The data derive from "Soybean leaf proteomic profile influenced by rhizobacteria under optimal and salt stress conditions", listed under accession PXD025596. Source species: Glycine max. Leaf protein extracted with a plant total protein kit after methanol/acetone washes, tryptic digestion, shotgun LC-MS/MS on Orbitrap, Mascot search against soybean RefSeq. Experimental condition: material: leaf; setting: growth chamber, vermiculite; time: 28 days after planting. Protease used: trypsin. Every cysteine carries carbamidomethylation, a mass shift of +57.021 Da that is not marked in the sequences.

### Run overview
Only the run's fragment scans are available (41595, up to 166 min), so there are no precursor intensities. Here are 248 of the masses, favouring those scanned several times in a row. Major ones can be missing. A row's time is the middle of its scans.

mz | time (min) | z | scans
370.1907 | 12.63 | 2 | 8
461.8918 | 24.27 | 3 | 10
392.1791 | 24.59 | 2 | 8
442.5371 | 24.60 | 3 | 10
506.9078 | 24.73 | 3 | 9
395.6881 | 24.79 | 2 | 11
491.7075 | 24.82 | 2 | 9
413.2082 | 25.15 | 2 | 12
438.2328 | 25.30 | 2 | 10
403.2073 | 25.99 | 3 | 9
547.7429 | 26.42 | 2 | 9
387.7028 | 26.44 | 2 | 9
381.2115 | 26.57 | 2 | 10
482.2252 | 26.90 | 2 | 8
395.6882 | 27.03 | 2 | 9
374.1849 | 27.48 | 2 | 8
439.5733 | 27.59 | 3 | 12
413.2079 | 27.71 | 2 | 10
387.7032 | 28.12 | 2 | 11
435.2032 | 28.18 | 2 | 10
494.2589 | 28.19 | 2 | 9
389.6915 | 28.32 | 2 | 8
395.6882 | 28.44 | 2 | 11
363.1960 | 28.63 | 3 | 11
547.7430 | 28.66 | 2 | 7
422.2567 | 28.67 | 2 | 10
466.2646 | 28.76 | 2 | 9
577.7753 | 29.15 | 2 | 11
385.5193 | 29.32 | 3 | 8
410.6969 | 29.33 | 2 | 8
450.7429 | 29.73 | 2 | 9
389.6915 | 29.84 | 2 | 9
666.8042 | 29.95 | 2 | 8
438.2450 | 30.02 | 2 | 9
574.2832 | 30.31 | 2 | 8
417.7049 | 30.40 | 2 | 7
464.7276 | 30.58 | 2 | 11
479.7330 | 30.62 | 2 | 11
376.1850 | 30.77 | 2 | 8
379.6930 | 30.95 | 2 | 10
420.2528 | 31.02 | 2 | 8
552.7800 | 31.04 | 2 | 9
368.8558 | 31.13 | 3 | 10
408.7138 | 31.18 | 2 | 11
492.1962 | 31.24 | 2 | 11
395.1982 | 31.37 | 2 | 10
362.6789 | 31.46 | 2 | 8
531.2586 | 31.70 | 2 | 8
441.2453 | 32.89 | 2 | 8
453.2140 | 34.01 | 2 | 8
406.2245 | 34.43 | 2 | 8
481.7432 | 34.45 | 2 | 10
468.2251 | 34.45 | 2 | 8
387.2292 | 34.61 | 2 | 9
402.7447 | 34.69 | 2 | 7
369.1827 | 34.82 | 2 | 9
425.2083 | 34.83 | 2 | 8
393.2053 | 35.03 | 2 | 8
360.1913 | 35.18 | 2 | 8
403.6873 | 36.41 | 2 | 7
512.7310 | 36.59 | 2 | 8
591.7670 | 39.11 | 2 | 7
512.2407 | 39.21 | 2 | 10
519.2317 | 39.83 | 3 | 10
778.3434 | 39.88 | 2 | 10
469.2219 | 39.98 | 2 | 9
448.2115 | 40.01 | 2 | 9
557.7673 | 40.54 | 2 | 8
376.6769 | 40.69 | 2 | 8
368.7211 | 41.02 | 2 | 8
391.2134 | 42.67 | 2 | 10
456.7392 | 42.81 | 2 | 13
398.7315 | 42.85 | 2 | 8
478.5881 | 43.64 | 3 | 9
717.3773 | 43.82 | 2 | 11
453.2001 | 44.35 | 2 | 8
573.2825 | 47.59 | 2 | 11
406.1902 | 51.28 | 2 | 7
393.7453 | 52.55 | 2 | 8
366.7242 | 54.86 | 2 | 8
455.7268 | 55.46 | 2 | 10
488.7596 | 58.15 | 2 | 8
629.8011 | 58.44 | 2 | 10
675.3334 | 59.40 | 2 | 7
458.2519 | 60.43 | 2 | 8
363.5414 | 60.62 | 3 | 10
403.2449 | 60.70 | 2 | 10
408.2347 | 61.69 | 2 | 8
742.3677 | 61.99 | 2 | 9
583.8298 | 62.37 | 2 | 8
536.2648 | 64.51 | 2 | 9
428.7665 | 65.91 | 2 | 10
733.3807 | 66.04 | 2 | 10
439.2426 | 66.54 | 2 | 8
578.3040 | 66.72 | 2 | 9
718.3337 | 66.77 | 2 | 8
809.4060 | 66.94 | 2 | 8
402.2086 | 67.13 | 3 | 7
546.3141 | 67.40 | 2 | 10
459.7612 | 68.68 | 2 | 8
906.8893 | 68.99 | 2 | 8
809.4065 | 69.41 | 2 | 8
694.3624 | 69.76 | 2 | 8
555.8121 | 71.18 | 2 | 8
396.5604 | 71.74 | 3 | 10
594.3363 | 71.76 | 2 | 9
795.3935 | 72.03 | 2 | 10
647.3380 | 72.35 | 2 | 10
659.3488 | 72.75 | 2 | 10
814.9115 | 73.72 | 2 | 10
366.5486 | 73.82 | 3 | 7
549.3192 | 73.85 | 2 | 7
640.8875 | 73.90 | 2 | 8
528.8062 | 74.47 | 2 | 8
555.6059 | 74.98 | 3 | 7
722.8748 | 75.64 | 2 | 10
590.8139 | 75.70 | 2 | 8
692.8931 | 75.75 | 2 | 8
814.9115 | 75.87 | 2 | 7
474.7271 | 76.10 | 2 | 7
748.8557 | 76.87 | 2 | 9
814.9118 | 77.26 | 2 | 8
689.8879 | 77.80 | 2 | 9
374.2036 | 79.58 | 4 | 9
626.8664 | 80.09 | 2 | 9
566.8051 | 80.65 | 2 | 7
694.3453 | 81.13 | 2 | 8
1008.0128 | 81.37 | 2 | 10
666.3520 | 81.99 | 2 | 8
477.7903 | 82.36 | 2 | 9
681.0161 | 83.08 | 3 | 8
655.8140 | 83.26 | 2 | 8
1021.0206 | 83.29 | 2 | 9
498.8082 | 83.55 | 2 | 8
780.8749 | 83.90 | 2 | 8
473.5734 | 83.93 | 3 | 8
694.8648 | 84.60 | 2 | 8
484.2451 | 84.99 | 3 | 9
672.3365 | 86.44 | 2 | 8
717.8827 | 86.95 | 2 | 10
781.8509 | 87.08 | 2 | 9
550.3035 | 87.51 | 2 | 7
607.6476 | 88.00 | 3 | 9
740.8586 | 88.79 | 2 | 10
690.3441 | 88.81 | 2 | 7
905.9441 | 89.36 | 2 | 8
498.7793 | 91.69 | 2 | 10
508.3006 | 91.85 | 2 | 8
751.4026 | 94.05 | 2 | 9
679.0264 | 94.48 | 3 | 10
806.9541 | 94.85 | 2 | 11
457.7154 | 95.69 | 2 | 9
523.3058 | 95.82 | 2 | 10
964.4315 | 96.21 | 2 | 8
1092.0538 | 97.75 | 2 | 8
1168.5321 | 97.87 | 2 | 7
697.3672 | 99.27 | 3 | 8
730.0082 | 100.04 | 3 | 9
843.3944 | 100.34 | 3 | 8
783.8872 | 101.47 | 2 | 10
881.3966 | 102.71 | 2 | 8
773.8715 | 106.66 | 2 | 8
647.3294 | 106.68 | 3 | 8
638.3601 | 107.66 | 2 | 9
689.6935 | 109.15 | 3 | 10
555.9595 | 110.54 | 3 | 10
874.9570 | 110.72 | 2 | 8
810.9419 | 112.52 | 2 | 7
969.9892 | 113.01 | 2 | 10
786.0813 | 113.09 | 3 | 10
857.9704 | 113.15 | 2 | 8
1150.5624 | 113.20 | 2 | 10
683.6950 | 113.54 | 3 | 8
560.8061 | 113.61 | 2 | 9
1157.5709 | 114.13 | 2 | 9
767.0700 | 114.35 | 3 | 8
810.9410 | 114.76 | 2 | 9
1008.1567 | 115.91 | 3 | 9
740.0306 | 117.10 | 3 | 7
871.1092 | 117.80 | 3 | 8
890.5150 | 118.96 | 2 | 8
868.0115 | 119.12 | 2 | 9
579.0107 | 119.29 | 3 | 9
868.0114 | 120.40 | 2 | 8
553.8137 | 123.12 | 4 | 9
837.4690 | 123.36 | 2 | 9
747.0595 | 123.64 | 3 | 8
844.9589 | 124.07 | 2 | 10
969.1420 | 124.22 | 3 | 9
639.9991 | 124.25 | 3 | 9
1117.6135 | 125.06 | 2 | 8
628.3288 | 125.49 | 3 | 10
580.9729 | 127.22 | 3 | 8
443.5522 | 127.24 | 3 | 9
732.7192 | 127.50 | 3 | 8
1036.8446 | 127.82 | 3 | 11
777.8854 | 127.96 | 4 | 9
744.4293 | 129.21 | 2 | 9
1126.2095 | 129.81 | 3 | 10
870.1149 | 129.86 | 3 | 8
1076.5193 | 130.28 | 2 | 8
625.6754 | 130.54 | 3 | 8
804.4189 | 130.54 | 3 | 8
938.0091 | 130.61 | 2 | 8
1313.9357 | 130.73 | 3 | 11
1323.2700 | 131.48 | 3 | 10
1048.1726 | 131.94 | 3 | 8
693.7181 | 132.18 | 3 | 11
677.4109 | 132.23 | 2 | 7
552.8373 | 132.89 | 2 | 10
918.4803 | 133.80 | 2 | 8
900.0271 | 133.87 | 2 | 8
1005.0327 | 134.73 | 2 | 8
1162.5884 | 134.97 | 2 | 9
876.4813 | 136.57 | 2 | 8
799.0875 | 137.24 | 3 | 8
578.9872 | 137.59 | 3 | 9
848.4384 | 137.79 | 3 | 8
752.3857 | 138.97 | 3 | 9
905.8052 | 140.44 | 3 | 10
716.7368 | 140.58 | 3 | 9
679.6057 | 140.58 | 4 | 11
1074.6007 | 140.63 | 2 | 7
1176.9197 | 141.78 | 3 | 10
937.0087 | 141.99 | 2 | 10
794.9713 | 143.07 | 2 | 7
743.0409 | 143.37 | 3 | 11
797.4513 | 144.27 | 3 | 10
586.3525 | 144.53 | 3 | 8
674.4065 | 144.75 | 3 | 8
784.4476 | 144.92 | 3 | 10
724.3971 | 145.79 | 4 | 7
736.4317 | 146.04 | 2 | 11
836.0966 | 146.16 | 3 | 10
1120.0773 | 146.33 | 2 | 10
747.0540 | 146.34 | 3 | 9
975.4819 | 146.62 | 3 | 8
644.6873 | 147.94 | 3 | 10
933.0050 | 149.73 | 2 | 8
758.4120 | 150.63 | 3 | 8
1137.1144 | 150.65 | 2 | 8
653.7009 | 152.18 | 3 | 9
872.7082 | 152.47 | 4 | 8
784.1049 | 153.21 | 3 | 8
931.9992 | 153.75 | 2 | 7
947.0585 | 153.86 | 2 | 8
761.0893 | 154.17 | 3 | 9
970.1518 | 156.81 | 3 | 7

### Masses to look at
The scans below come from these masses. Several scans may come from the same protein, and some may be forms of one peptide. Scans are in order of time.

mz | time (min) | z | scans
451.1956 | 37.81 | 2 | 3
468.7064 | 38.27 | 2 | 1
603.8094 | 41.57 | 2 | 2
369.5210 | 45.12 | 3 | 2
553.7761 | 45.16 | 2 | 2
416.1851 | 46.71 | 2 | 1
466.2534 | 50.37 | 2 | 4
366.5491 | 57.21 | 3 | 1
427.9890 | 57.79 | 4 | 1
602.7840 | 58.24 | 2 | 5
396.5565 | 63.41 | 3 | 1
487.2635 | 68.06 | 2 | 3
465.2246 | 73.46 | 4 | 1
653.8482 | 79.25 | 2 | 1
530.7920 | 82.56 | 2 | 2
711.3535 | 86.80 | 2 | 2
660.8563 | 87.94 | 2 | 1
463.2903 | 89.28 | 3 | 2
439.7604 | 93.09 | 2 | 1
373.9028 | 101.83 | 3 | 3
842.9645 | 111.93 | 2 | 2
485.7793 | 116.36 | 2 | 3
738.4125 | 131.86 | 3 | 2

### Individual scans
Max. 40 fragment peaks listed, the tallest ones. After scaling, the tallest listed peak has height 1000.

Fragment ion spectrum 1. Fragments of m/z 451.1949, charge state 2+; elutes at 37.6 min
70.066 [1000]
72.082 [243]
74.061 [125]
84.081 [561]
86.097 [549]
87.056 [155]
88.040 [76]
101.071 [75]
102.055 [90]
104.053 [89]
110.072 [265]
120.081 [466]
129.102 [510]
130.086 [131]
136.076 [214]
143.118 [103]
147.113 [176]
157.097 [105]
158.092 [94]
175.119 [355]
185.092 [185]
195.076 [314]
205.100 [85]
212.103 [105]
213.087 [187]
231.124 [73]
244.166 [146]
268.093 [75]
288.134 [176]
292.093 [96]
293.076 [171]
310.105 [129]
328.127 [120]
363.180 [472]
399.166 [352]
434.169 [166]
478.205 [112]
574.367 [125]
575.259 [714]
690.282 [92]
Top candidate: NPDPDGMR
Match confidence: 99%
Ions assigned: imm(P) 70.066, a1 87.056, imm(D) 88.040, imm(M) 104.053, y1-NH3 158.092, y1 175.119, internal-PD-CO 185.092, b2-NH3 195.076, b2 212.103, internal-PD 213.087, y5++ 288.134, b3-NH3 310.105, y3 363.180, y4 478.205, y5 575.259, y6 690.282

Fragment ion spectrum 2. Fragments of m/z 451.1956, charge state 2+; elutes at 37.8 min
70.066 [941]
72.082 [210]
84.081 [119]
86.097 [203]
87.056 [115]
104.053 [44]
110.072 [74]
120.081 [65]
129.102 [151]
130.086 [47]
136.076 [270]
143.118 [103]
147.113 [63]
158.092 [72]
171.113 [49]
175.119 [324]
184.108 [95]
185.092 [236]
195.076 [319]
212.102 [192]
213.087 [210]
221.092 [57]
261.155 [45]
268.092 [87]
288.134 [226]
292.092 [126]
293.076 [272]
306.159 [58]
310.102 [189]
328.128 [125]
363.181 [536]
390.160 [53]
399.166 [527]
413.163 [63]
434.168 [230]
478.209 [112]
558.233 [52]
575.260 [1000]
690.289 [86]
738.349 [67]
The same precursor as scan 1 and at about the same time. Shared peaks include that scan's b2, y1, y3, y4, y5, y5++ and y6.
Top candidate: NPDPDGMR
Match confidence: 99%
Ions assigned: imm(P) 70.066, a1 87.056, imm(M) 104.053, y1-NH3 158.092, y1 175.119, a2 184.108, internal-PD-CO 185.092, b2-NH3 195.076, b2 212.102, internal-PD 213.087, y5++ 288.134, y2 306.159, b3-NH3 310.102, y3 363.181, y4 478.209, y5-NH3 558.233, y5 575.260, y6 690.289

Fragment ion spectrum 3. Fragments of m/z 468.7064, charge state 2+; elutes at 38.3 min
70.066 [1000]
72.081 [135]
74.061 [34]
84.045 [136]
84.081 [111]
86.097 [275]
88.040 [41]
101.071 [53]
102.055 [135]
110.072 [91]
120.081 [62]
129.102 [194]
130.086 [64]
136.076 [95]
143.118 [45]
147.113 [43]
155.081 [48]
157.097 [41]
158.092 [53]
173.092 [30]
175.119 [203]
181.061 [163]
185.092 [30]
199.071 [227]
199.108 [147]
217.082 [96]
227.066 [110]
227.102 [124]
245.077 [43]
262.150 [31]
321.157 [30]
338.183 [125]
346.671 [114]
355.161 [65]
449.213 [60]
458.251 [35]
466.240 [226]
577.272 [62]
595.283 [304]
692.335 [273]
Top candidate: EDPEQYR
Match confidence: 99%
Ions assigned: imm(P) 70.066, imm(E-H2O) 84.045, imm(D) 88.040, imm(Q) 101.071, a1 102.055, imm(Y) 136.076, y1-NH3 158.092, y1 175.119, internal-PE-CO 199.108, a2 217.082, b2-H2O 227.066, internal-PE 227.102, b2 245.077, y2-NH3 321.157, y2 338.183, y5++ 346.671, internal-PEQ 355.161, y3-NH3 449.213, y3 466.240, y4-H2O 577.272, y4 595.283, y5 692.335

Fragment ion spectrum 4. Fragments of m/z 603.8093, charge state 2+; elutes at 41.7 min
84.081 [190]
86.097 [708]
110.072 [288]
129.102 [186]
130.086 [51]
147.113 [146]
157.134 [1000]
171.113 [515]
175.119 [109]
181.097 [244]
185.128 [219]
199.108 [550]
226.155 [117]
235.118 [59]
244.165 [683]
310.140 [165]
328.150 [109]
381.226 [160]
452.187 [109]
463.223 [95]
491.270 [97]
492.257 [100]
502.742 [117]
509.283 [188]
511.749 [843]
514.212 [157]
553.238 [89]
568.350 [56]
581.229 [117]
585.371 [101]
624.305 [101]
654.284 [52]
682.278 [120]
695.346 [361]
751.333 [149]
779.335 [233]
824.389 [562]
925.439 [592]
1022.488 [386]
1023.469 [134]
Top candidate: ALPTEADQHPK
Match confidence: 99%
Ions assigned: imm(K-NH3) 84.081, imm(L/I) 86.097, imm(H) 110.072, y1-H2O 129.102, y1-NH3 130.086, y1 147.113, a2 157.134, internal-PT-CO 171.113, internal-PT-H2O 181.097, b2 185.128, internal-PT 199.108, y2-H2O 226.155, internal-HP 235.118, y2 244.165, internal-PTE-H2O 310.140, internal-PTE 328.150, y3 381.226, internal-ADQH 452.187, y8++ 463.223, y4-H2O 491.270, y4-NH3 492.257, y9-H2O++ 502.742, y4 509.283, y9++ 511.749, internal-PTEAD 514.212, y5 624.305, y6 695.346, y7 824.389, y8 925.439, y9 1022.488

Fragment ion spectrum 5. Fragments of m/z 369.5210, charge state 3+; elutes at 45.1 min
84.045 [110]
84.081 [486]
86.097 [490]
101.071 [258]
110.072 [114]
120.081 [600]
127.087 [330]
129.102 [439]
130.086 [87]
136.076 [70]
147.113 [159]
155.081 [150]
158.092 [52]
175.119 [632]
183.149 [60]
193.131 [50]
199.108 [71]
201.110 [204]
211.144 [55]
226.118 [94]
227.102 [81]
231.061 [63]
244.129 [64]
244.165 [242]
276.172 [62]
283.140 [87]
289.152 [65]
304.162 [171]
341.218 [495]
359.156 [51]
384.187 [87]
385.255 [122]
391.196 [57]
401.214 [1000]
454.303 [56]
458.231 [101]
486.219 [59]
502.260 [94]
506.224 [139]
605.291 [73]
Top candidate: FKDDVTPER
Match confidence: 98%
Ions assigned: imm(E-H2O) 84.045, imm(K-NH3) 84.081, imm(F) 120.081, y1-NH3 158.092, y1 175.119, internal-TP 199.108, y3++ 201.110, internal-PE 227.102, internal-DD 231.061, internal-KD 244.129, b2 276.172, y2 304.162, internal-KDD 359.156, y3-NH3 384.187, b3 391.196, y3 401.214, y4 502.260, b4 506.224, b5 605.291

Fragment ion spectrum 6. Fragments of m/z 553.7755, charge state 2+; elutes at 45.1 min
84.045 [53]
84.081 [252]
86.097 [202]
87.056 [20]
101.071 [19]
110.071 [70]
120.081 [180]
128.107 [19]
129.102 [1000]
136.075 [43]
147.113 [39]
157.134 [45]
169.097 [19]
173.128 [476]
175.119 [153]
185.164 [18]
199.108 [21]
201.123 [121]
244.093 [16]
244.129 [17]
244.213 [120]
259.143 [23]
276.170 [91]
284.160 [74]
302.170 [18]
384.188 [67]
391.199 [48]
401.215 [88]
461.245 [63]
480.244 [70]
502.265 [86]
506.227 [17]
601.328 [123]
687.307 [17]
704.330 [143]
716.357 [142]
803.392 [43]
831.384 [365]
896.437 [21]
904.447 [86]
Same neutral mass as scan 5, in a different charge state and at about the same time. Shared peaks include scan 5's b2, b3, b4, y1, y3 and y4.
Top candidate: FKDDVTPER
Match confidence: 99%
Ions assigned: imm(E-H2O) 84.045, imm(K-NH3) 84.081, imm(F) 120.081, y1 175.119, b2-NH3 259.143, b2 276.170, y3-NH3 384.188, b3 391.199, y3 401.215, y8++ 480.244, y4 502.265, b4 506.227, y5 601.328, y6 716.357, b7 803.392, y7 831.384
Further peaks fit a co-eluting peptide: SITVNEAQSR (2+, m/z 552.78): b2 201.123, b3 302.170, y4 461.245, y6 704.330, y8 904.447

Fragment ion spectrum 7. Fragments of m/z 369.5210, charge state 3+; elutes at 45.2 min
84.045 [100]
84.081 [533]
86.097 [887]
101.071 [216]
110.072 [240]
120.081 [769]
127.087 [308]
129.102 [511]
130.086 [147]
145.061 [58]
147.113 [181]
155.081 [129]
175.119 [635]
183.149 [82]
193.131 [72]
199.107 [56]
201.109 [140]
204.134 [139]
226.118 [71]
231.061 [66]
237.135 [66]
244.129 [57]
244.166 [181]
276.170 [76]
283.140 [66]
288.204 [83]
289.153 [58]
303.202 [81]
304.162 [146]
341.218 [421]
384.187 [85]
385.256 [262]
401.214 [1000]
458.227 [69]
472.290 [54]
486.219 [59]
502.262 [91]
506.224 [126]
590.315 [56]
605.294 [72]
Same precursor as scan 5 and at about the same time. Shared peaks include that scan's b2, b4, b5, y1, y2, y3, y3++ and y4.
Top candidate: FKDDVTPER
Match confidence: 98%
Ions assigned: imm(E-H2O) 84.045, imm(K-NH3) 84.081, imm(F) 120.081, y1 175.119, y3++ 201.109, b2 276.170, y2 304.162, y3-NH3 384.187, y3 401.214, internal-KDDV 458.227, y4 502.262, b4 506.224, b5 605.294

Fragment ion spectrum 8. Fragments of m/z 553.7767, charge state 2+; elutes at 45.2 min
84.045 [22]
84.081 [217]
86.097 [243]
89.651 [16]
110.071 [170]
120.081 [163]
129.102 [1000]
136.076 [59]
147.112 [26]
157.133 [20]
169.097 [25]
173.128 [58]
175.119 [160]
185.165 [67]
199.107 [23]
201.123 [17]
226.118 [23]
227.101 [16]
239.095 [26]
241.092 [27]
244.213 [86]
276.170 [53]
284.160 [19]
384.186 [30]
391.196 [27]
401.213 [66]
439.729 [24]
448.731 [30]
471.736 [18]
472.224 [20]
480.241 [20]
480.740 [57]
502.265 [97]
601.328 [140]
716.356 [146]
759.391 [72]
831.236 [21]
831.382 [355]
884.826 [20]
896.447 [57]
Same neutral mass as scan 5, in a different charge state and at about the same time. The peaks in common include that scan's b2, b3, y1, y3 and y4.
Top candidate: FKDDVTPER
Match confidence: 99%
Ions assigned: imm(E-H2O) 84.045, imm(K-NH3) 84.081, imm(F) 120.081, y1 175.119, b2 276.170, y3-NH3 384.186, b3 391.196, y3 401.213, y8++ 480.241, y4 502.265, y5 601.328, y6 716.356, y7 831.382

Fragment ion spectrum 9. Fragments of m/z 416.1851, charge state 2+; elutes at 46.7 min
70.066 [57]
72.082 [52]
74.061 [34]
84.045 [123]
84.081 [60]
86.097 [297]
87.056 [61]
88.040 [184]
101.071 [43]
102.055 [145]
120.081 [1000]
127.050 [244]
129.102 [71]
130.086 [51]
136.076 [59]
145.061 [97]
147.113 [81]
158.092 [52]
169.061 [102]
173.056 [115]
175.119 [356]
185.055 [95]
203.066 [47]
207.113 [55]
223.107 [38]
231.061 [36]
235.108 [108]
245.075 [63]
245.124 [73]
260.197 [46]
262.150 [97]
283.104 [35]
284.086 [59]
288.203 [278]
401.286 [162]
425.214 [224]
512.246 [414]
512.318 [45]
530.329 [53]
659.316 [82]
Top candidate: GDFSYSR
Match confidence: 99%
Ions assigned: imm(D) 88.040, imm(F) 120.081, imm(Y) 136.076, a2 145.061, y1-NH3 158.092, b2 173.056, y1 175.119, internal-FS-CO 207.113, internal-FS 235.108, y2-NH3 245.124, y2 262.150, y3 425.214, y4 512.246, y5 659.316

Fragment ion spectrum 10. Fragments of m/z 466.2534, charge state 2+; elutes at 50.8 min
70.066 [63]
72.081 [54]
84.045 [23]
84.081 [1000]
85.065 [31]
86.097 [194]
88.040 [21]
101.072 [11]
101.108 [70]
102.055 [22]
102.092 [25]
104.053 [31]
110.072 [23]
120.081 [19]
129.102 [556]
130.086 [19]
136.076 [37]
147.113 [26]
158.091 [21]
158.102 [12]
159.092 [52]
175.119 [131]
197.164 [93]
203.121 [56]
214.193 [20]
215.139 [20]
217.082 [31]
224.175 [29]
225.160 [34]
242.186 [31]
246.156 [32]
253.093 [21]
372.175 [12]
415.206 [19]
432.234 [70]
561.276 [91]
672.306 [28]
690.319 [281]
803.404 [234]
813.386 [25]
Top candidate: KLEEWAR
Match confidence: 99%
Ions assigned: imm(E-H2O) 84.045, imm(K-NH3) 84.081, imm(L/I) 86.097, a1 101.108, imm(E) 102.055, y1-NH3 158.091, imm(W) 159.092, y1 175.119, a2 214.193, b2-H2O 224.175, b2-NH3 225.160, b2 242.186, y2 246.156, internal-LEE 372.175, y3-NH3 415.206, y3 432.234, y4 561.276, y5-H2O 672.306, y5 690.319, y6 803.404

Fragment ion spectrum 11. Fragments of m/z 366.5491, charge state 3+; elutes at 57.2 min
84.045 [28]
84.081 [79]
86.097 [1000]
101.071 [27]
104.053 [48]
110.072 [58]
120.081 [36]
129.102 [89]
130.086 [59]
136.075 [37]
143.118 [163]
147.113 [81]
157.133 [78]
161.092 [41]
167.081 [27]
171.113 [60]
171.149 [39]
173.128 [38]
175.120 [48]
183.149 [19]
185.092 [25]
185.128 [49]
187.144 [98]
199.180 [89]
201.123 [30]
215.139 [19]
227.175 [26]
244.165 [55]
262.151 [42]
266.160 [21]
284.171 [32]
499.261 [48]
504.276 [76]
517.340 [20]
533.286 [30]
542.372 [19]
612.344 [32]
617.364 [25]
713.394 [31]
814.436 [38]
Top candidate: IAVTTLTNHK
Match confidence: 99%
Ions assigned: imm(K-NH3) 84.081, imm(L/I) 86.097, imm(H) 110.072, y1-H2O 129.102, y1-NH3 130.086, internal-AV-CO 143.118, y1 147.113, a2 157.133, internal-AV 171.113, internal-VT-CO 173.128, b2 185.128, internal-TL-CO 187.144, internal-VT 201.123, internal-TL 215.139, y2-H2O 266.160, y2 284.171, y4 499.261, y5 612.344, y6 713.394, y7 814.436

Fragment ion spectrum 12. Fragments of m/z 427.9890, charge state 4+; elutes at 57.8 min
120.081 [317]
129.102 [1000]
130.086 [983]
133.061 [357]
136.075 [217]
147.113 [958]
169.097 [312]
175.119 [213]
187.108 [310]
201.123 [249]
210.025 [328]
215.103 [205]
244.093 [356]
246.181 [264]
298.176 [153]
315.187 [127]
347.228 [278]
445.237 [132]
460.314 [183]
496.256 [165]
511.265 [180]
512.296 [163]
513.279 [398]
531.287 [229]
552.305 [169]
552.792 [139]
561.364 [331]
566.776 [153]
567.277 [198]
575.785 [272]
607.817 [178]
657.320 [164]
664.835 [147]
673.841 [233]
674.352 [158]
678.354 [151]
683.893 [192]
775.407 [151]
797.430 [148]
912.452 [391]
Top candidate: VDQLRPGTSGHTLTVK
Match confidence: 90%
Ions assigned: y1-H2O 129.102, y1-NH3 130.086, y1 147.113, a2 187.108, b2 215.103, y2 246.181, y3 347.228, y4 460.314, internal-DQLR 513.279, y5 561.364, y13++ 683.893

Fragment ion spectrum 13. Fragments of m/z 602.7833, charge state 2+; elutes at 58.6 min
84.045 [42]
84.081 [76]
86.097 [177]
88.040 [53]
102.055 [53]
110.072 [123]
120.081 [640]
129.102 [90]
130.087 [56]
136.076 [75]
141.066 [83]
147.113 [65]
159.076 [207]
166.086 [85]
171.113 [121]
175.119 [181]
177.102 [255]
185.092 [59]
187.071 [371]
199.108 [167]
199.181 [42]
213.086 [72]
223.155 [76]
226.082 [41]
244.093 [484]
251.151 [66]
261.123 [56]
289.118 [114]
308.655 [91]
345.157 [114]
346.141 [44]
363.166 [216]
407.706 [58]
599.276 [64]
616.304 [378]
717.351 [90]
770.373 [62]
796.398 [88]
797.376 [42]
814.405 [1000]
Top candidate: GEGFPTPTNER
Match confidence: 99%
Ions assigned: imm(E-H2O) 84.045, imm(E) 102.055, imm(F) 120.081, a2 159.076, internal-PT-CO 171.113, y1 175.119, b2 187.071, internal-PT 199.108, b3-H2O 226.082, b3 244.093, y5++ 308.655, y7++ 407.706, y5-NH3 599.276, y5 616.304, y6 717.351, y7-H2O 796.398, y7-NH3 797.376, y7 814.405

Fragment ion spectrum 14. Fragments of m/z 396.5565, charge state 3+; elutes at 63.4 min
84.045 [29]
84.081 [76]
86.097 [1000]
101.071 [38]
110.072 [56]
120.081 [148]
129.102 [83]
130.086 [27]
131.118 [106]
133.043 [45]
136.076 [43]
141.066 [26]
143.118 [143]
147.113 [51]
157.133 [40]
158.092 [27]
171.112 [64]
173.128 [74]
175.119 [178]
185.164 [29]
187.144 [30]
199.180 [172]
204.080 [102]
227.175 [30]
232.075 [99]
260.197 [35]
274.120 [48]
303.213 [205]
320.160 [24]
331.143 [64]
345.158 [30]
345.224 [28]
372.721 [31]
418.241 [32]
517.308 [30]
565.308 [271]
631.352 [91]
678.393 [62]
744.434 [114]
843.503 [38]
Top candidate: LCAVLNVDKR
Match confidence: 99%
Ions assigned: imm(K-NH3) 84.081, imm(L/I) 86.097, imm(C(cam)) 133.043, internal-AV-CO 143.118, y1-NH3 158.092, internal-AV 171.112, y1 175.119, internal-CA-CO 204.080, internal-CA 232.075, b2 274.120, y2 303.213, internal-CAV 331.143, b3 345.158, y6++ 372.721, y3 418.241, y4 517.308, y5 631.352, y6 744.434, y7 843.503

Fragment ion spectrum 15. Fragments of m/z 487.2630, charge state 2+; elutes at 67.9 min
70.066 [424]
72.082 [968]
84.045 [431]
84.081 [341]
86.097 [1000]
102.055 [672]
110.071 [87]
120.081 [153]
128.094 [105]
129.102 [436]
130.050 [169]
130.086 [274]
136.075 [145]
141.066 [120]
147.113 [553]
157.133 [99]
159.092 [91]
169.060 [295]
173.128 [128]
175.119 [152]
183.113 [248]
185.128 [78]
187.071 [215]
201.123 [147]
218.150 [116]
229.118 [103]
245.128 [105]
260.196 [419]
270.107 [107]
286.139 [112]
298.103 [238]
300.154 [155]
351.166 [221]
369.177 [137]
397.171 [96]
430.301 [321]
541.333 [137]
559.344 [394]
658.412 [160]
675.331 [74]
Top candidate: EGEVEGILK
Match confidence: 99%
Ions assigned: imm(V) 72.082, imm(E-H2O) 84.045, imm(K-NH3) 84.081, imm(L/I) 86.097, a1 102.055, y1-H2O 129.102, y1-NH3 130.086, y1 147.113, b2-H2O 169.060, b2 187.071, internal-EV-CO 201.123, internal-EV 229.118, y2 260.196, internal-GEV 286.139, b3-H2O 298.103, internal-EGI 300.154, b4-H2O 397.171, y4 430.301, y5-H2O 541.333, y5 559.344, y6 658.412

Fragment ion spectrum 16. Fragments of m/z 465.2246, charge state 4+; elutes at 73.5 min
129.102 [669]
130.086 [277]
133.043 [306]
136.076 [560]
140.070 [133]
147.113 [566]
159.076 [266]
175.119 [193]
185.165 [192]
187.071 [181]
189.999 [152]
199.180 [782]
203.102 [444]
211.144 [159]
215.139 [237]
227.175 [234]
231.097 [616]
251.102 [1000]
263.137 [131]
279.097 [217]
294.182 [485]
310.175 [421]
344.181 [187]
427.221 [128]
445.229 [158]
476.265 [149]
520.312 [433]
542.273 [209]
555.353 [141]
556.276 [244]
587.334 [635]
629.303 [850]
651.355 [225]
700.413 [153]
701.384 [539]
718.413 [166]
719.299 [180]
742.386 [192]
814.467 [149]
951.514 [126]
Top candidate: TEITCAACGGHLGHVFK
Match confidence: 99%
Ions assigned: y1-H2O 129.102, y1-NH3 130.086, imm(C(cam)) 133.043, y1 147.113, a2 203.102, b2 231.097, y2 294.182, b3 344.181, b4-H2O 427.221, b4 445.229, y9++ 476.265, y10++ 556.276, y5 587.334, y6 700.413, y9 951.514

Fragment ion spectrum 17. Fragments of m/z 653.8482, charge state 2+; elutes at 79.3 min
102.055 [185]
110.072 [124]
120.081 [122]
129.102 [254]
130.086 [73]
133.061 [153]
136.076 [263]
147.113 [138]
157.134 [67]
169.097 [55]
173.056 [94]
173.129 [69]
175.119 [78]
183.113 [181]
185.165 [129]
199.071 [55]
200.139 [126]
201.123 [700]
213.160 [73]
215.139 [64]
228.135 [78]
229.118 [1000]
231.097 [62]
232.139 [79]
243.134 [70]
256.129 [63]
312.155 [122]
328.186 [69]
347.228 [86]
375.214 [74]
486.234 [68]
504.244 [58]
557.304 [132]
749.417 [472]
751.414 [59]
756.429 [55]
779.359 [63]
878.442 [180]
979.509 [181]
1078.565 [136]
Top candidate: VEVTEPASFTVK
Match confidence: 90%
Ions assigned: imm(E) 102.055, imm(F) 120.081, y1-H2O 129.102, y1-NH3 130.086, y1 147.113, internal-PA 169.097, a2 201.123, b2 229.118, internal-TE 231.097, internal-PAS 256.129, b3 328.186, y3 347.228, y7++ 375.214, internal-PASFT 504.244, y7 749.417, y9 979.509

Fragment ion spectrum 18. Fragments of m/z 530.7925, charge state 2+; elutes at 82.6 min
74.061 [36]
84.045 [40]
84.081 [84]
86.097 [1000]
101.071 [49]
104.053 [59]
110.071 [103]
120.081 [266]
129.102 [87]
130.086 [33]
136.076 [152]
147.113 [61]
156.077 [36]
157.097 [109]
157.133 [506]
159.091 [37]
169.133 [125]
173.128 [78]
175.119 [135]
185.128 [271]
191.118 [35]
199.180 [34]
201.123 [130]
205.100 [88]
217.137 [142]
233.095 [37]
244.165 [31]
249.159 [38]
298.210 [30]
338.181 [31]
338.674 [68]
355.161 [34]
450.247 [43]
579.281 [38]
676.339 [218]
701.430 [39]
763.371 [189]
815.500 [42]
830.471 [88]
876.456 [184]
Top candidate: AILSPEQFR
Match confidence: 99%
Ions assigned: imm(E-H2O) 84.045, imm(L/I) 86.097, imm(Q) 101.071, imm(F) 120.081, a2 157.133, internal-LS-CO 173.128, y1 175.119, b2 185.128, internal-LS 201.123, b3 298.210, y5++ 338.674, internal-PEQ 355.161, y3 450.247, y4 579.281, y5 676.339, y6 763.371, y7 876.456

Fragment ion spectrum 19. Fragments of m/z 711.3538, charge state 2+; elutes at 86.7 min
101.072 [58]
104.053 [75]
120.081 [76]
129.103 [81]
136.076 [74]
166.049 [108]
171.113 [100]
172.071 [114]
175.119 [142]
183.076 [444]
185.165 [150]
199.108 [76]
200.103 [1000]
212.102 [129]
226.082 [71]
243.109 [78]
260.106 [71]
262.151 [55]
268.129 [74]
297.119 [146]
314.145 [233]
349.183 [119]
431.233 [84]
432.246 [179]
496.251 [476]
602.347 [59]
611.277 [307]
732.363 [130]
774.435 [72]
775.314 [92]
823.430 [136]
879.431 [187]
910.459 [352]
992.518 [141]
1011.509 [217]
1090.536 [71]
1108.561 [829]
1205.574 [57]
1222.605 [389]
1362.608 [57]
Top candidate: AQNPTSLVDFSSR
Match confidence: 99%
Ions assigned: imm(Q) 101.072, imm(F) 120.081, internal-PT-CO 171.113, y1 175.119, b2-NH3 183.076, internal-PT 199.108, b2 200.103, internal-NP 212.102, internal-QN 243.109, y2 262.151, b3-NH3 297.119, b3 314.145, y3 349.183, y4 496.251, y5 611.277, y7 823.430, y8 910.459, y9 1011.509, y10 1108.561, y11-NH3 1205.574, y11 1222.605
Further peaks fit a co-eluting peptide: RGTNECGIEEDVTAGLPSTK (3+, m/z 712.01): y4 432.246, y6 602.347, y8 774.435, b7 775.314

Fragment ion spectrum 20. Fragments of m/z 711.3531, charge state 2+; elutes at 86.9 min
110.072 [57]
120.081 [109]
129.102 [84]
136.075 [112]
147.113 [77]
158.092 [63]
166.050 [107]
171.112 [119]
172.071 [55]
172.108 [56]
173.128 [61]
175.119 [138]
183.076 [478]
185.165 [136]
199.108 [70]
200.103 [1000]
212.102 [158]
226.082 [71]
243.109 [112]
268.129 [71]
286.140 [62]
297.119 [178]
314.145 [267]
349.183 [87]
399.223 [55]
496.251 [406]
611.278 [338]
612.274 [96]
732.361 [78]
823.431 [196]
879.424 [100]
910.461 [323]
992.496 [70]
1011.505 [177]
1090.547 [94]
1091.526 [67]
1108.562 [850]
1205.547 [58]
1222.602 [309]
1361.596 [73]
Same precursor as scan 19 and at about the same time. The peaks in common include scan 19's y3, y4, y5, y7, y8, y9, y10 and y11.
Top candidate: AQNPTSLVDFSSR
Match confidence: 99%
Ions assigned: imm(F) 120.081, y1-NH3 158.092, internal-PT-CO 171.112, a2 172.108, y1 175.119, b2-NH3 183.076, internal-PT 199.108, b2 200.103, internal-NP 212.102, internal-QN 243.109, internal-PTS-H2O 268.129, internal-PTS 286.140, b3-NH3 297.119, b3 314.145, y3 349.183, internal-PTSL 399.223, y4 496.251, y5 611.278, y7 823.431, y8 910.461, y9 1011.505, y10-H2O 1090.547, y10-NH3 1091.526, y10 1108.562, y11 1222.602

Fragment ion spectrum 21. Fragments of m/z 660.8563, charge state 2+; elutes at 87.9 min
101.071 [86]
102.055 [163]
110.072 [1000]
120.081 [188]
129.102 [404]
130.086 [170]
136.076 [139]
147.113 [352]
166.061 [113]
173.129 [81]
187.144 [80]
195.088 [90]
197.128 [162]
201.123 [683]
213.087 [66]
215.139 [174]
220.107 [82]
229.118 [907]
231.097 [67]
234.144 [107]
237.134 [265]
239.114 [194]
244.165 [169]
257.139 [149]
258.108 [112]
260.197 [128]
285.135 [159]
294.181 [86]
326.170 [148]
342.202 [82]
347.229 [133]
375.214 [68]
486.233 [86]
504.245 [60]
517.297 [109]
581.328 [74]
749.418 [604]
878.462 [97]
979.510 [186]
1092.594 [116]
Top candidate: VELTEPASFTVK
Match confidence: 99%
Ions assigned: imm(E) 102.055, imm(F) 120.081, y1-H2O 129.102, y1-NH3 130.086, y1 147.113, internal-LT-CO 187.144, internal-LT-H2O 197.128, a2 201.123, internal-TE-H2O 213.087, internal-LT 215.139, b2 229.118, internal-TE 231.097, b3 342.202, y3 347.229, y7++ 375.214, internal-PASFT 504.245, y5 581.328, y7 749.418, y8 878.462, y9 979.510, y10 1092.594

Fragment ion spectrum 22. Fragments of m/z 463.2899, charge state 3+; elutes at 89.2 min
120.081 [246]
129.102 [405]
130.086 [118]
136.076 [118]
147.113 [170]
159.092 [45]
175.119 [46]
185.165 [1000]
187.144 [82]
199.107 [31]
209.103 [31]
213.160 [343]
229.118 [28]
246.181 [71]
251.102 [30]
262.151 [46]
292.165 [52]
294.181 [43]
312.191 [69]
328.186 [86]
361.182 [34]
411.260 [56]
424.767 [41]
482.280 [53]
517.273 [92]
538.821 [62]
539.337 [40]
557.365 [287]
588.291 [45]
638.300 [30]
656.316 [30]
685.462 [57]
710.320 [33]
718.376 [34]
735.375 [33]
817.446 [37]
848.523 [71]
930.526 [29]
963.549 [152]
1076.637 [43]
Top candidate: VIVIDYKPTIVK
Match confidence: 99%
Ions assigned: y1-H2O 129.102, y1-NH3 130.086, imm(Y) 136.076, y1 147.113, a2 185.165, internal-PT 199.107, b2 213.160, internal-ID 229.118, y2 246.181, internal-YK 292.165, internal-PTI-H2O 294.181, internal-PTI 312.191, internal-VID 328.186, internal-PTIV 411.260, y7++ 424.767, y8++ 482.280, y9++ 538.821, y5 557.365, y6 685.462, y7 848.523, y8 963.549, y9 1076.637

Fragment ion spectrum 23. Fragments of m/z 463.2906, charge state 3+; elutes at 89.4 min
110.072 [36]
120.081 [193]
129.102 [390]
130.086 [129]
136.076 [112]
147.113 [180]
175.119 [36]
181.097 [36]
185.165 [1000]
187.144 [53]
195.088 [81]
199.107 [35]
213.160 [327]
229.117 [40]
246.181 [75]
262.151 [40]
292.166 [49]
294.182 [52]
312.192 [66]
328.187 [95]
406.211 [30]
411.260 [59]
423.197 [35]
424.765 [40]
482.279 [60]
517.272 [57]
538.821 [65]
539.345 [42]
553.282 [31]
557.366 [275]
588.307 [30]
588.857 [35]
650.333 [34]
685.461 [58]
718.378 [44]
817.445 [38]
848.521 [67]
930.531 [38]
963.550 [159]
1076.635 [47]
Same precursor as scan 22 and at about the same time. Recurring here: that scan's y5, y6, y7, y7++, y8, y8++, y9 and y9++.
Top candidate: VIVIDYKPTIVK
Match confidence: 99%
Ions assigned: y1-H2O 129.102, y1-NH3 130.086, imm(Y) 136.076, y1 147.113, internal-PT-H2O 181.097, a2 185.165, internal-PT 199.107, b2 213.160, internal-ID 229.117, y2 246.181, internal-YK 292.166, internal-PTI-H2O 294.182, internal-PTI 312.192, internal-VID 328.187, internal-PTIV 411.260, y7++ 424.765, y8++ 482.279, y9++ 538.821, y5 557.366, y6 685.461, y7 848.521, y8 963.550, y9 1076.635
Further peaks fit a co-eluting peptide: GHIDVDTPFGAMK (3+, m/z 463.23): b2 195.088, y4 406.211, b4 423.197, y5 553.282, y6 650.333

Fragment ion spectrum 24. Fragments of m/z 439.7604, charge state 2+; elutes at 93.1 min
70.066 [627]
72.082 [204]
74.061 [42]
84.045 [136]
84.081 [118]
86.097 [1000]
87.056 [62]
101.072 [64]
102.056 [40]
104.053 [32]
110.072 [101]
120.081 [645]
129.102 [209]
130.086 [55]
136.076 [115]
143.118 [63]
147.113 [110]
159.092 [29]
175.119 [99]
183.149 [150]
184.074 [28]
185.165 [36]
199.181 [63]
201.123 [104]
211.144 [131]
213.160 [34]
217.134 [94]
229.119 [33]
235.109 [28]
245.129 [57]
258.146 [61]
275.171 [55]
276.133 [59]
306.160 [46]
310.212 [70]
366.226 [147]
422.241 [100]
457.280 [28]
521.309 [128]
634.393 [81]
Top candidate: FPLVFQK
Match confidence: 99%
Ions assigned: imm(P) 70.066, imm(V) 72.082, imm(Q-NH3) 84.045, imm(K-NH3) 84.081, imm(L/I) 86.097, imm(Q) 101.072, imm(F) 120.081, y1-H2O 129.102, y1-NH3 130.086, y1 147.113, internal-PL-CO 183.149, internal-LV-CO 185.165, internal-PL 211.144, internal-LV 213.160, a2 217.134, b2 245.129, y2-NH3 258.146, y2 275.171, internal-FQ 276.133, internal-PLV 310.212, y6++ 366.226, y3 422.241, b4 457.280, y4 521.309, y5 634.393

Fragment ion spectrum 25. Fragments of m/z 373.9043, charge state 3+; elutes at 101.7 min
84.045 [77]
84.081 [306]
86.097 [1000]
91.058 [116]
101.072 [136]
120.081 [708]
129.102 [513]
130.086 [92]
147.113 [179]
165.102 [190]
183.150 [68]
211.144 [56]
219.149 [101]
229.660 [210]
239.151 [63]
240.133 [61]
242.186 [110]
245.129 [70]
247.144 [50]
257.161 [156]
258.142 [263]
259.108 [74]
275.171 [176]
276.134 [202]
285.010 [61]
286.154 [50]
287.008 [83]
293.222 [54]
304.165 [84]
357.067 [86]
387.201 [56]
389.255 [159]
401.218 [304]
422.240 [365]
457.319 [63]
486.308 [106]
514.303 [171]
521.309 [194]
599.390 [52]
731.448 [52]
Compared with scan 24, this peptide measures about 241.18 Da heavier. The peaks in common include that scan's y1, y2, y3 and y4. Shifted by that mass: scan 24's b2 to 486.308 (b4 here).
Top candidate: IKFPLVFQK
Match confidence: 90%
Ions assigned: imm(Q-NH3) 84.045, imm(K-NH3) 84.081, imm(L/I) 86.097, imm(Q) 101.072, imm(F) 120.081, y1-H2O 129.102, y1-NH3 130.086, y1 147.113, internal-PL-CO 183.150, internal-PL 211.144, internal-VF-CO 219.149, b2 242.186, internal-FP 245.129, internal-VF 247.144, y2-H2O 257.161, y2-NH3 258.142, y2 275.171, internal-FQ 276.134, b3 389.255, y3 422.240, b4 486.308, y4 521.309, b5 599.390, y6 731.448

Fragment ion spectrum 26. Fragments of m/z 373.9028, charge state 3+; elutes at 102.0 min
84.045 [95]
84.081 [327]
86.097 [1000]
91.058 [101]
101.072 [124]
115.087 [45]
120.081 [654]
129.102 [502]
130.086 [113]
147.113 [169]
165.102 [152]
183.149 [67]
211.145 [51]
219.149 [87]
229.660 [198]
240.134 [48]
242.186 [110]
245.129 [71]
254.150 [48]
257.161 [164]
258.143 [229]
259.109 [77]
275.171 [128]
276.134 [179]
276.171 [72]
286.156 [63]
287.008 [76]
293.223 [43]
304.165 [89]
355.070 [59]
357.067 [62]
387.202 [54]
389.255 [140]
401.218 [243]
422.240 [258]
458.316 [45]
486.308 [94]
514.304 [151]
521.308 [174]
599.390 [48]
The same precursor as scan 25 and at about the same time. Recurring here: scan 25's b2, b3, b4, b5, y1, y2, y3 and y4.
Top candidate: IKFPLVFQK
Match confidence: 99%
Ions assigned: imm(Q-NH3) 84.045, imm(K-NH3) 84.081, imm(L/I) 86.097, imm(Q) 101.072, imm(F) 120.081, y1-H2O 129.102, y1-NH3 130.086, y1 147.113, internal-PL-CO 183.149, internal-PL 211.145, b2 242.186, internal-FP 245.129, y2-H2O 257.161, y2-NH3 258.143, y2 275.171, internal-FQ 276.134, internal-KF 276.171, b3 389.255, y3 422.240, a4 458.316, b4 486.308, y4 521.308, b5 599.390

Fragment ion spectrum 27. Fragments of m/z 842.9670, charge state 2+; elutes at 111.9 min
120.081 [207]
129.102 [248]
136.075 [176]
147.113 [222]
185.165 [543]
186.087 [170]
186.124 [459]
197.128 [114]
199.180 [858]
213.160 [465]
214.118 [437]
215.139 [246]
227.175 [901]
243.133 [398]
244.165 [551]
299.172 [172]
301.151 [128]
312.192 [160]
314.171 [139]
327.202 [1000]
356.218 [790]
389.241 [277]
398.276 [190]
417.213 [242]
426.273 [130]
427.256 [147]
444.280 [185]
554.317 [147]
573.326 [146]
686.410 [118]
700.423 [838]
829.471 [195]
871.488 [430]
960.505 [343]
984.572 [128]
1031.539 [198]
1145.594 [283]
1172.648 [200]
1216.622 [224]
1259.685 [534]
Top candidate: LLELANAMEPTILEK
Match confidence: 99%
Ions assigned: y1-H2O 129.102, y1 147.113, a2 199.180, b2 227.175, internal-LAN 299.172, internal-PTI 312.192, internal-ELA 314.171, b3 356.218, y3 389.241, internal-LELA 427.256, internal-PTILE 554.317, y6 700.423, y7 829.471, y8 960.505, y9 1031.539, y10 1145.594, y11 1216.622
Further peaks fit a co-eluting peptide: IVNVSSTLGQLESLPK (2+, m/z 842.98): b2 213.160, y2 244.165, b3 327.202, b4 426.273, y4 444.280, y5 573.326, y6 686.410, b9 871.488, y9 984.572, y11 1172.648, y12 1259.685

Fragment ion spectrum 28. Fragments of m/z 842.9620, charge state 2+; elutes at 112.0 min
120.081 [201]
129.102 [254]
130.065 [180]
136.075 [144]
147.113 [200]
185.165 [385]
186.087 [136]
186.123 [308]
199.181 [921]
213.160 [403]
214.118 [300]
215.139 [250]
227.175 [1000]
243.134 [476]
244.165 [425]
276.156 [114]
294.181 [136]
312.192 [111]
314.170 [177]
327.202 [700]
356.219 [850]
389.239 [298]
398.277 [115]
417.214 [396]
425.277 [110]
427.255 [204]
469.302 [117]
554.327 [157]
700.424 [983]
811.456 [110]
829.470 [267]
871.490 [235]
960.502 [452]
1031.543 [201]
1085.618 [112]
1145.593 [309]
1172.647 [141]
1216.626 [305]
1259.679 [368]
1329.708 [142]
The same precursor as scan 27 and at about the same time. Shared peaks include scan 27's y1, y3, y6, y7, y8, y9, y10 and y11.
Top candidate: LLELANAMEPTILEK
Match confidence: 99%
Ions assigned: y1-H2O 129.102, y1 147.113, internal-AN 186.087, a2 199.181, internal-TI 215.139, b2 227.175, internal-LE 243.134, y2 276.156, internal-PTI-H2O 294.181, internal-PTI 312.192, internal-ELA 314.170, b3 356.219, y3 389.239, internal-PTIL 425.277, internal-LELA 427.255, b4 469.302, y6 700.424, y7-H2O 811.456, y7 829.470, y8 960.502, y9 1031.543, y10 1145.593, y11 1216.626, y12 1329.708
Further peaks fit a co-eluting peptide: IVNVSSTLGQLESLPK (2+, m/z 842.98): b2 213.160, y2 244.165, b3 327.202, b9 871.490, y10 1085.618, y11 1172.647, y12 1259.679

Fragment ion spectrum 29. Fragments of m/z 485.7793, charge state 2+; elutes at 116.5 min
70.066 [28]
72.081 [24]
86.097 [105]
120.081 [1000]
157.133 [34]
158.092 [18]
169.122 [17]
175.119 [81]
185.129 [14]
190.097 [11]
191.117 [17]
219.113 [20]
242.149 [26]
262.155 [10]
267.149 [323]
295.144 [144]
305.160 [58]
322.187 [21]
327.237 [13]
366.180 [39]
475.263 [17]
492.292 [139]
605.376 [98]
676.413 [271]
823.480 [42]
Top candidate: FFAIGLFR
Match confidence: 99%
Ions assigned: imm(L/I) 86.097, imm(F) 120.081, internal-AI-CO 157.133, y1-NH3 158.092, y1 175.119, internal-AI 185.129, internal-FA-CO 191.117, internal-FA 219.113, internal-AIG 242.149, a2 267.149, b2 295.144, y2-NH3 305.160, y2 322.187, b3 366.180, y4-NH3 475.263, y4 492.292, y5 605.376, y6 676.413, y7 823.480

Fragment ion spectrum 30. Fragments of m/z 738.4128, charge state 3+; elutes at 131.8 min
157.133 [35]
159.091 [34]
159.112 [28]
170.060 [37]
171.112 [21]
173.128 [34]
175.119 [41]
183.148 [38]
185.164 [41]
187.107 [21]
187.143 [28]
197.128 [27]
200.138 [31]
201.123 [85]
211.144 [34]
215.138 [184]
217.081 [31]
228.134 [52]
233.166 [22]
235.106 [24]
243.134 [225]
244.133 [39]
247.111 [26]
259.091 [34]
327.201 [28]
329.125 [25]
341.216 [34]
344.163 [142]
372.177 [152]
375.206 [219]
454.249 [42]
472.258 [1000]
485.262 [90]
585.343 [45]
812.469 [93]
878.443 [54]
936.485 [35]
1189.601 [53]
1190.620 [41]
Top candidate: IEELIKDYANLVNLIPPMK
Match confidence: 90%
Ions assigned: internal-IP-CO 183.148, internal-NL-CO 200.138, internal-IP 211.144, a2 215.138, internal-NL 228.134, internal-YA 235.106, b2 243.134, internal-EE 259.091, internal-NLV 327.201, internal-NLI 341.216, b3 372.177, y3 375.206, y4-H2O 454.249, y4 472.258, b4 485.262, y5 585.343, y7 812.469, b10 1189.601

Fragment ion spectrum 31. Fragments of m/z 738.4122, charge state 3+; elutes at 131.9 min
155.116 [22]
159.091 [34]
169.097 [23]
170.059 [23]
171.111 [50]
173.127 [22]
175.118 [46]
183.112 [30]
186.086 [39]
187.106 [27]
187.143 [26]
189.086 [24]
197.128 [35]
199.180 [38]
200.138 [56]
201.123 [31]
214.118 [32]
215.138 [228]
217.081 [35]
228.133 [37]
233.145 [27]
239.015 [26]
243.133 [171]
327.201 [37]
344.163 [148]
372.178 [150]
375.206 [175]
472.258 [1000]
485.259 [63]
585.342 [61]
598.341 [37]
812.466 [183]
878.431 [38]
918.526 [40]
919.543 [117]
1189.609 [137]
Same precursor as scan 30 and at about the same time. The peaks in common include that scan's b2, b3, b4, b10, y3, y4, y5 and y7.
Top candidate: IEELIKDYANLVNLIPPMK
Match confidence: 99%
Ions assigned: internal-AN 186.086, internal-NL-CO 200.138, internal-VN 214.118, a2 215.138, internal-NL 228.133, b2 243.133, internal-NLV 327.201, b3 372.178, y3 375.206, y4 472.258, b4 485.259, y5 585.342, b5 598.341, y7 812.466, b10 1189.609

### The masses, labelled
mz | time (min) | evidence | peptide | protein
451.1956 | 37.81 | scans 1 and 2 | NPDPDGMR | Peptide-methionine (R)-S-oxide reductase (I1ME37)
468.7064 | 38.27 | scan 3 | EDPEQYR | Protein THYLAKOID FORMATION1, chloroplastic (I1KF75)
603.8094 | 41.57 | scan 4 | ALPTEADQHPK | 60S ribosomal protein L18a (C6T0E8)
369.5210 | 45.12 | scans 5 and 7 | FKDDVTPER | Stress-response A/B barrel domain-containing protein (A0A0R0JDX3)
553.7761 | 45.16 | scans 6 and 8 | FKDDVTPER | Stress-response A/B barrel domain-containing protein (A0A0R0JDX3)
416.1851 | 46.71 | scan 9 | GDFSYSR | Protein THYLAKOID FORMATION1, chloroplastic (I1KF75)
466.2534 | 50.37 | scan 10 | KLEEWAR | Protein THYLAKOID FORMATION1, chloroplastic (I1KF75)
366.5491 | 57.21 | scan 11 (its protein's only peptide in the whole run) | IAVTTLTNHK | 7,8-dihydroneopterin aldolase (A0A0R0J0C6) (rests on one peptide)
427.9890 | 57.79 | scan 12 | VDQLRPGTSGHTLTVK | Single-stranded DNA binding protein Ssb-like OB fold domain-containing protein (C6T2Y3)
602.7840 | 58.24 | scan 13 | GEGFPTPTNER | Peptide-methionine (R)-S-oxide reductase (I1ME37)
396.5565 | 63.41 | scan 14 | LCAVLNVDKR | Protein THYLAKOID FORMATION1, chloroplastic (I1KF75)
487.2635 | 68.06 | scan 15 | EGEVEGILK | Protein THYLAKOID FORMATION1, chloroplastic (I1KF75)
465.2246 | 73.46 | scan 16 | TEITCAACGGHLGHVFK | Peptide-methionine (R)-S-oxide reductase (I1ME37)
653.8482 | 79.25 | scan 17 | VEVTEPASFTVK | Single-stranded DNA binding protein Ssb-like OB fold domain-containing protein (C6T2Y3)
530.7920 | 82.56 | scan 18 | AILSPEQFR | Peptide-methionine (R)-S-oxide reductase (I1ME37)
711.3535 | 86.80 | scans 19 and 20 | AQNPTSLVDFSSR | Protein THYLAKOID FORMATION1, chloroplastic (I1KF75)
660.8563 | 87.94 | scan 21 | VELTEPASFTVK | a variant or close relative of Single-stranded DNA binding protein Ssb-like OB fold domain-containing protein (C6T2Y3)
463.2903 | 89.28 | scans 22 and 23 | VIVIDYKPTIVK | Stress-response A/B barrel domain-containing protein (A0A0R0JDX3)
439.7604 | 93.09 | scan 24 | FPLVFQK | 60S ribosomal protein L18a (C6T0E8)
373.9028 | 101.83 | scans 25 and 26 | IKFPLVFQK | 60S ribosomal protein L18a (C6T0E8)
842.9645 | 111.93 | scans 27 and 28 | LLELANAMEPTILEK | Protein THYLAKOID FORMATION1, chloroplastic (I1KF75)
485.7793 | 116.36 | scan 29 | FFAIGLFR | Protein THYLAKOID FORMATION1, chloroplastic (I1KF75)
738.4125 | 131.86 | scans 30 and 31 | IEELIKDYANLVNLIPPMK | Stress-response A/B barrel domain-containing protein (A0A0R0JDX3)

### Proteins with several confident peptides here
- Scans 1, 2, 13, 16 and 18: 4 peptides of Peptide-methionine (R)-S-oxide reductase (LOC100784622, I1ME37). These scans cover residues 84-92 and 152-187 of its 204 residues.
- Scans 3, 9, 10, 14, 15, 19, 20, 27, 28 and 29: 8 peptides of Protein THYLAKOID FORMATION1, chloroplastic (LOC100779964, I1KF75). These scans cover residues 147-153, 158-186 and 196-235 of its 291 residues.
- Scans 4, 24, 25 and 26: 3 peptides of 60S ribosomal protein L18a (LOC100500108, C6T0E8). These scans cover residues 15-25 and 149-157 of its 178 residues.
- Scans 5, 6, 7, 8, 22, 23, 30 and 31: 3 peptides of Stress-response A/B barrel domain-containing protein (LOC100791148, A0A0R0JDX3). These scans cover residues 16-43 and 97-108 of its 109 residues.
- Scans 12, 17 and 21: 3 peptides of Single-stranded DNA binding protein Ssb-like OB fold domain-containing protein (LOC100526985, C6T2Y3) or of its close relatives.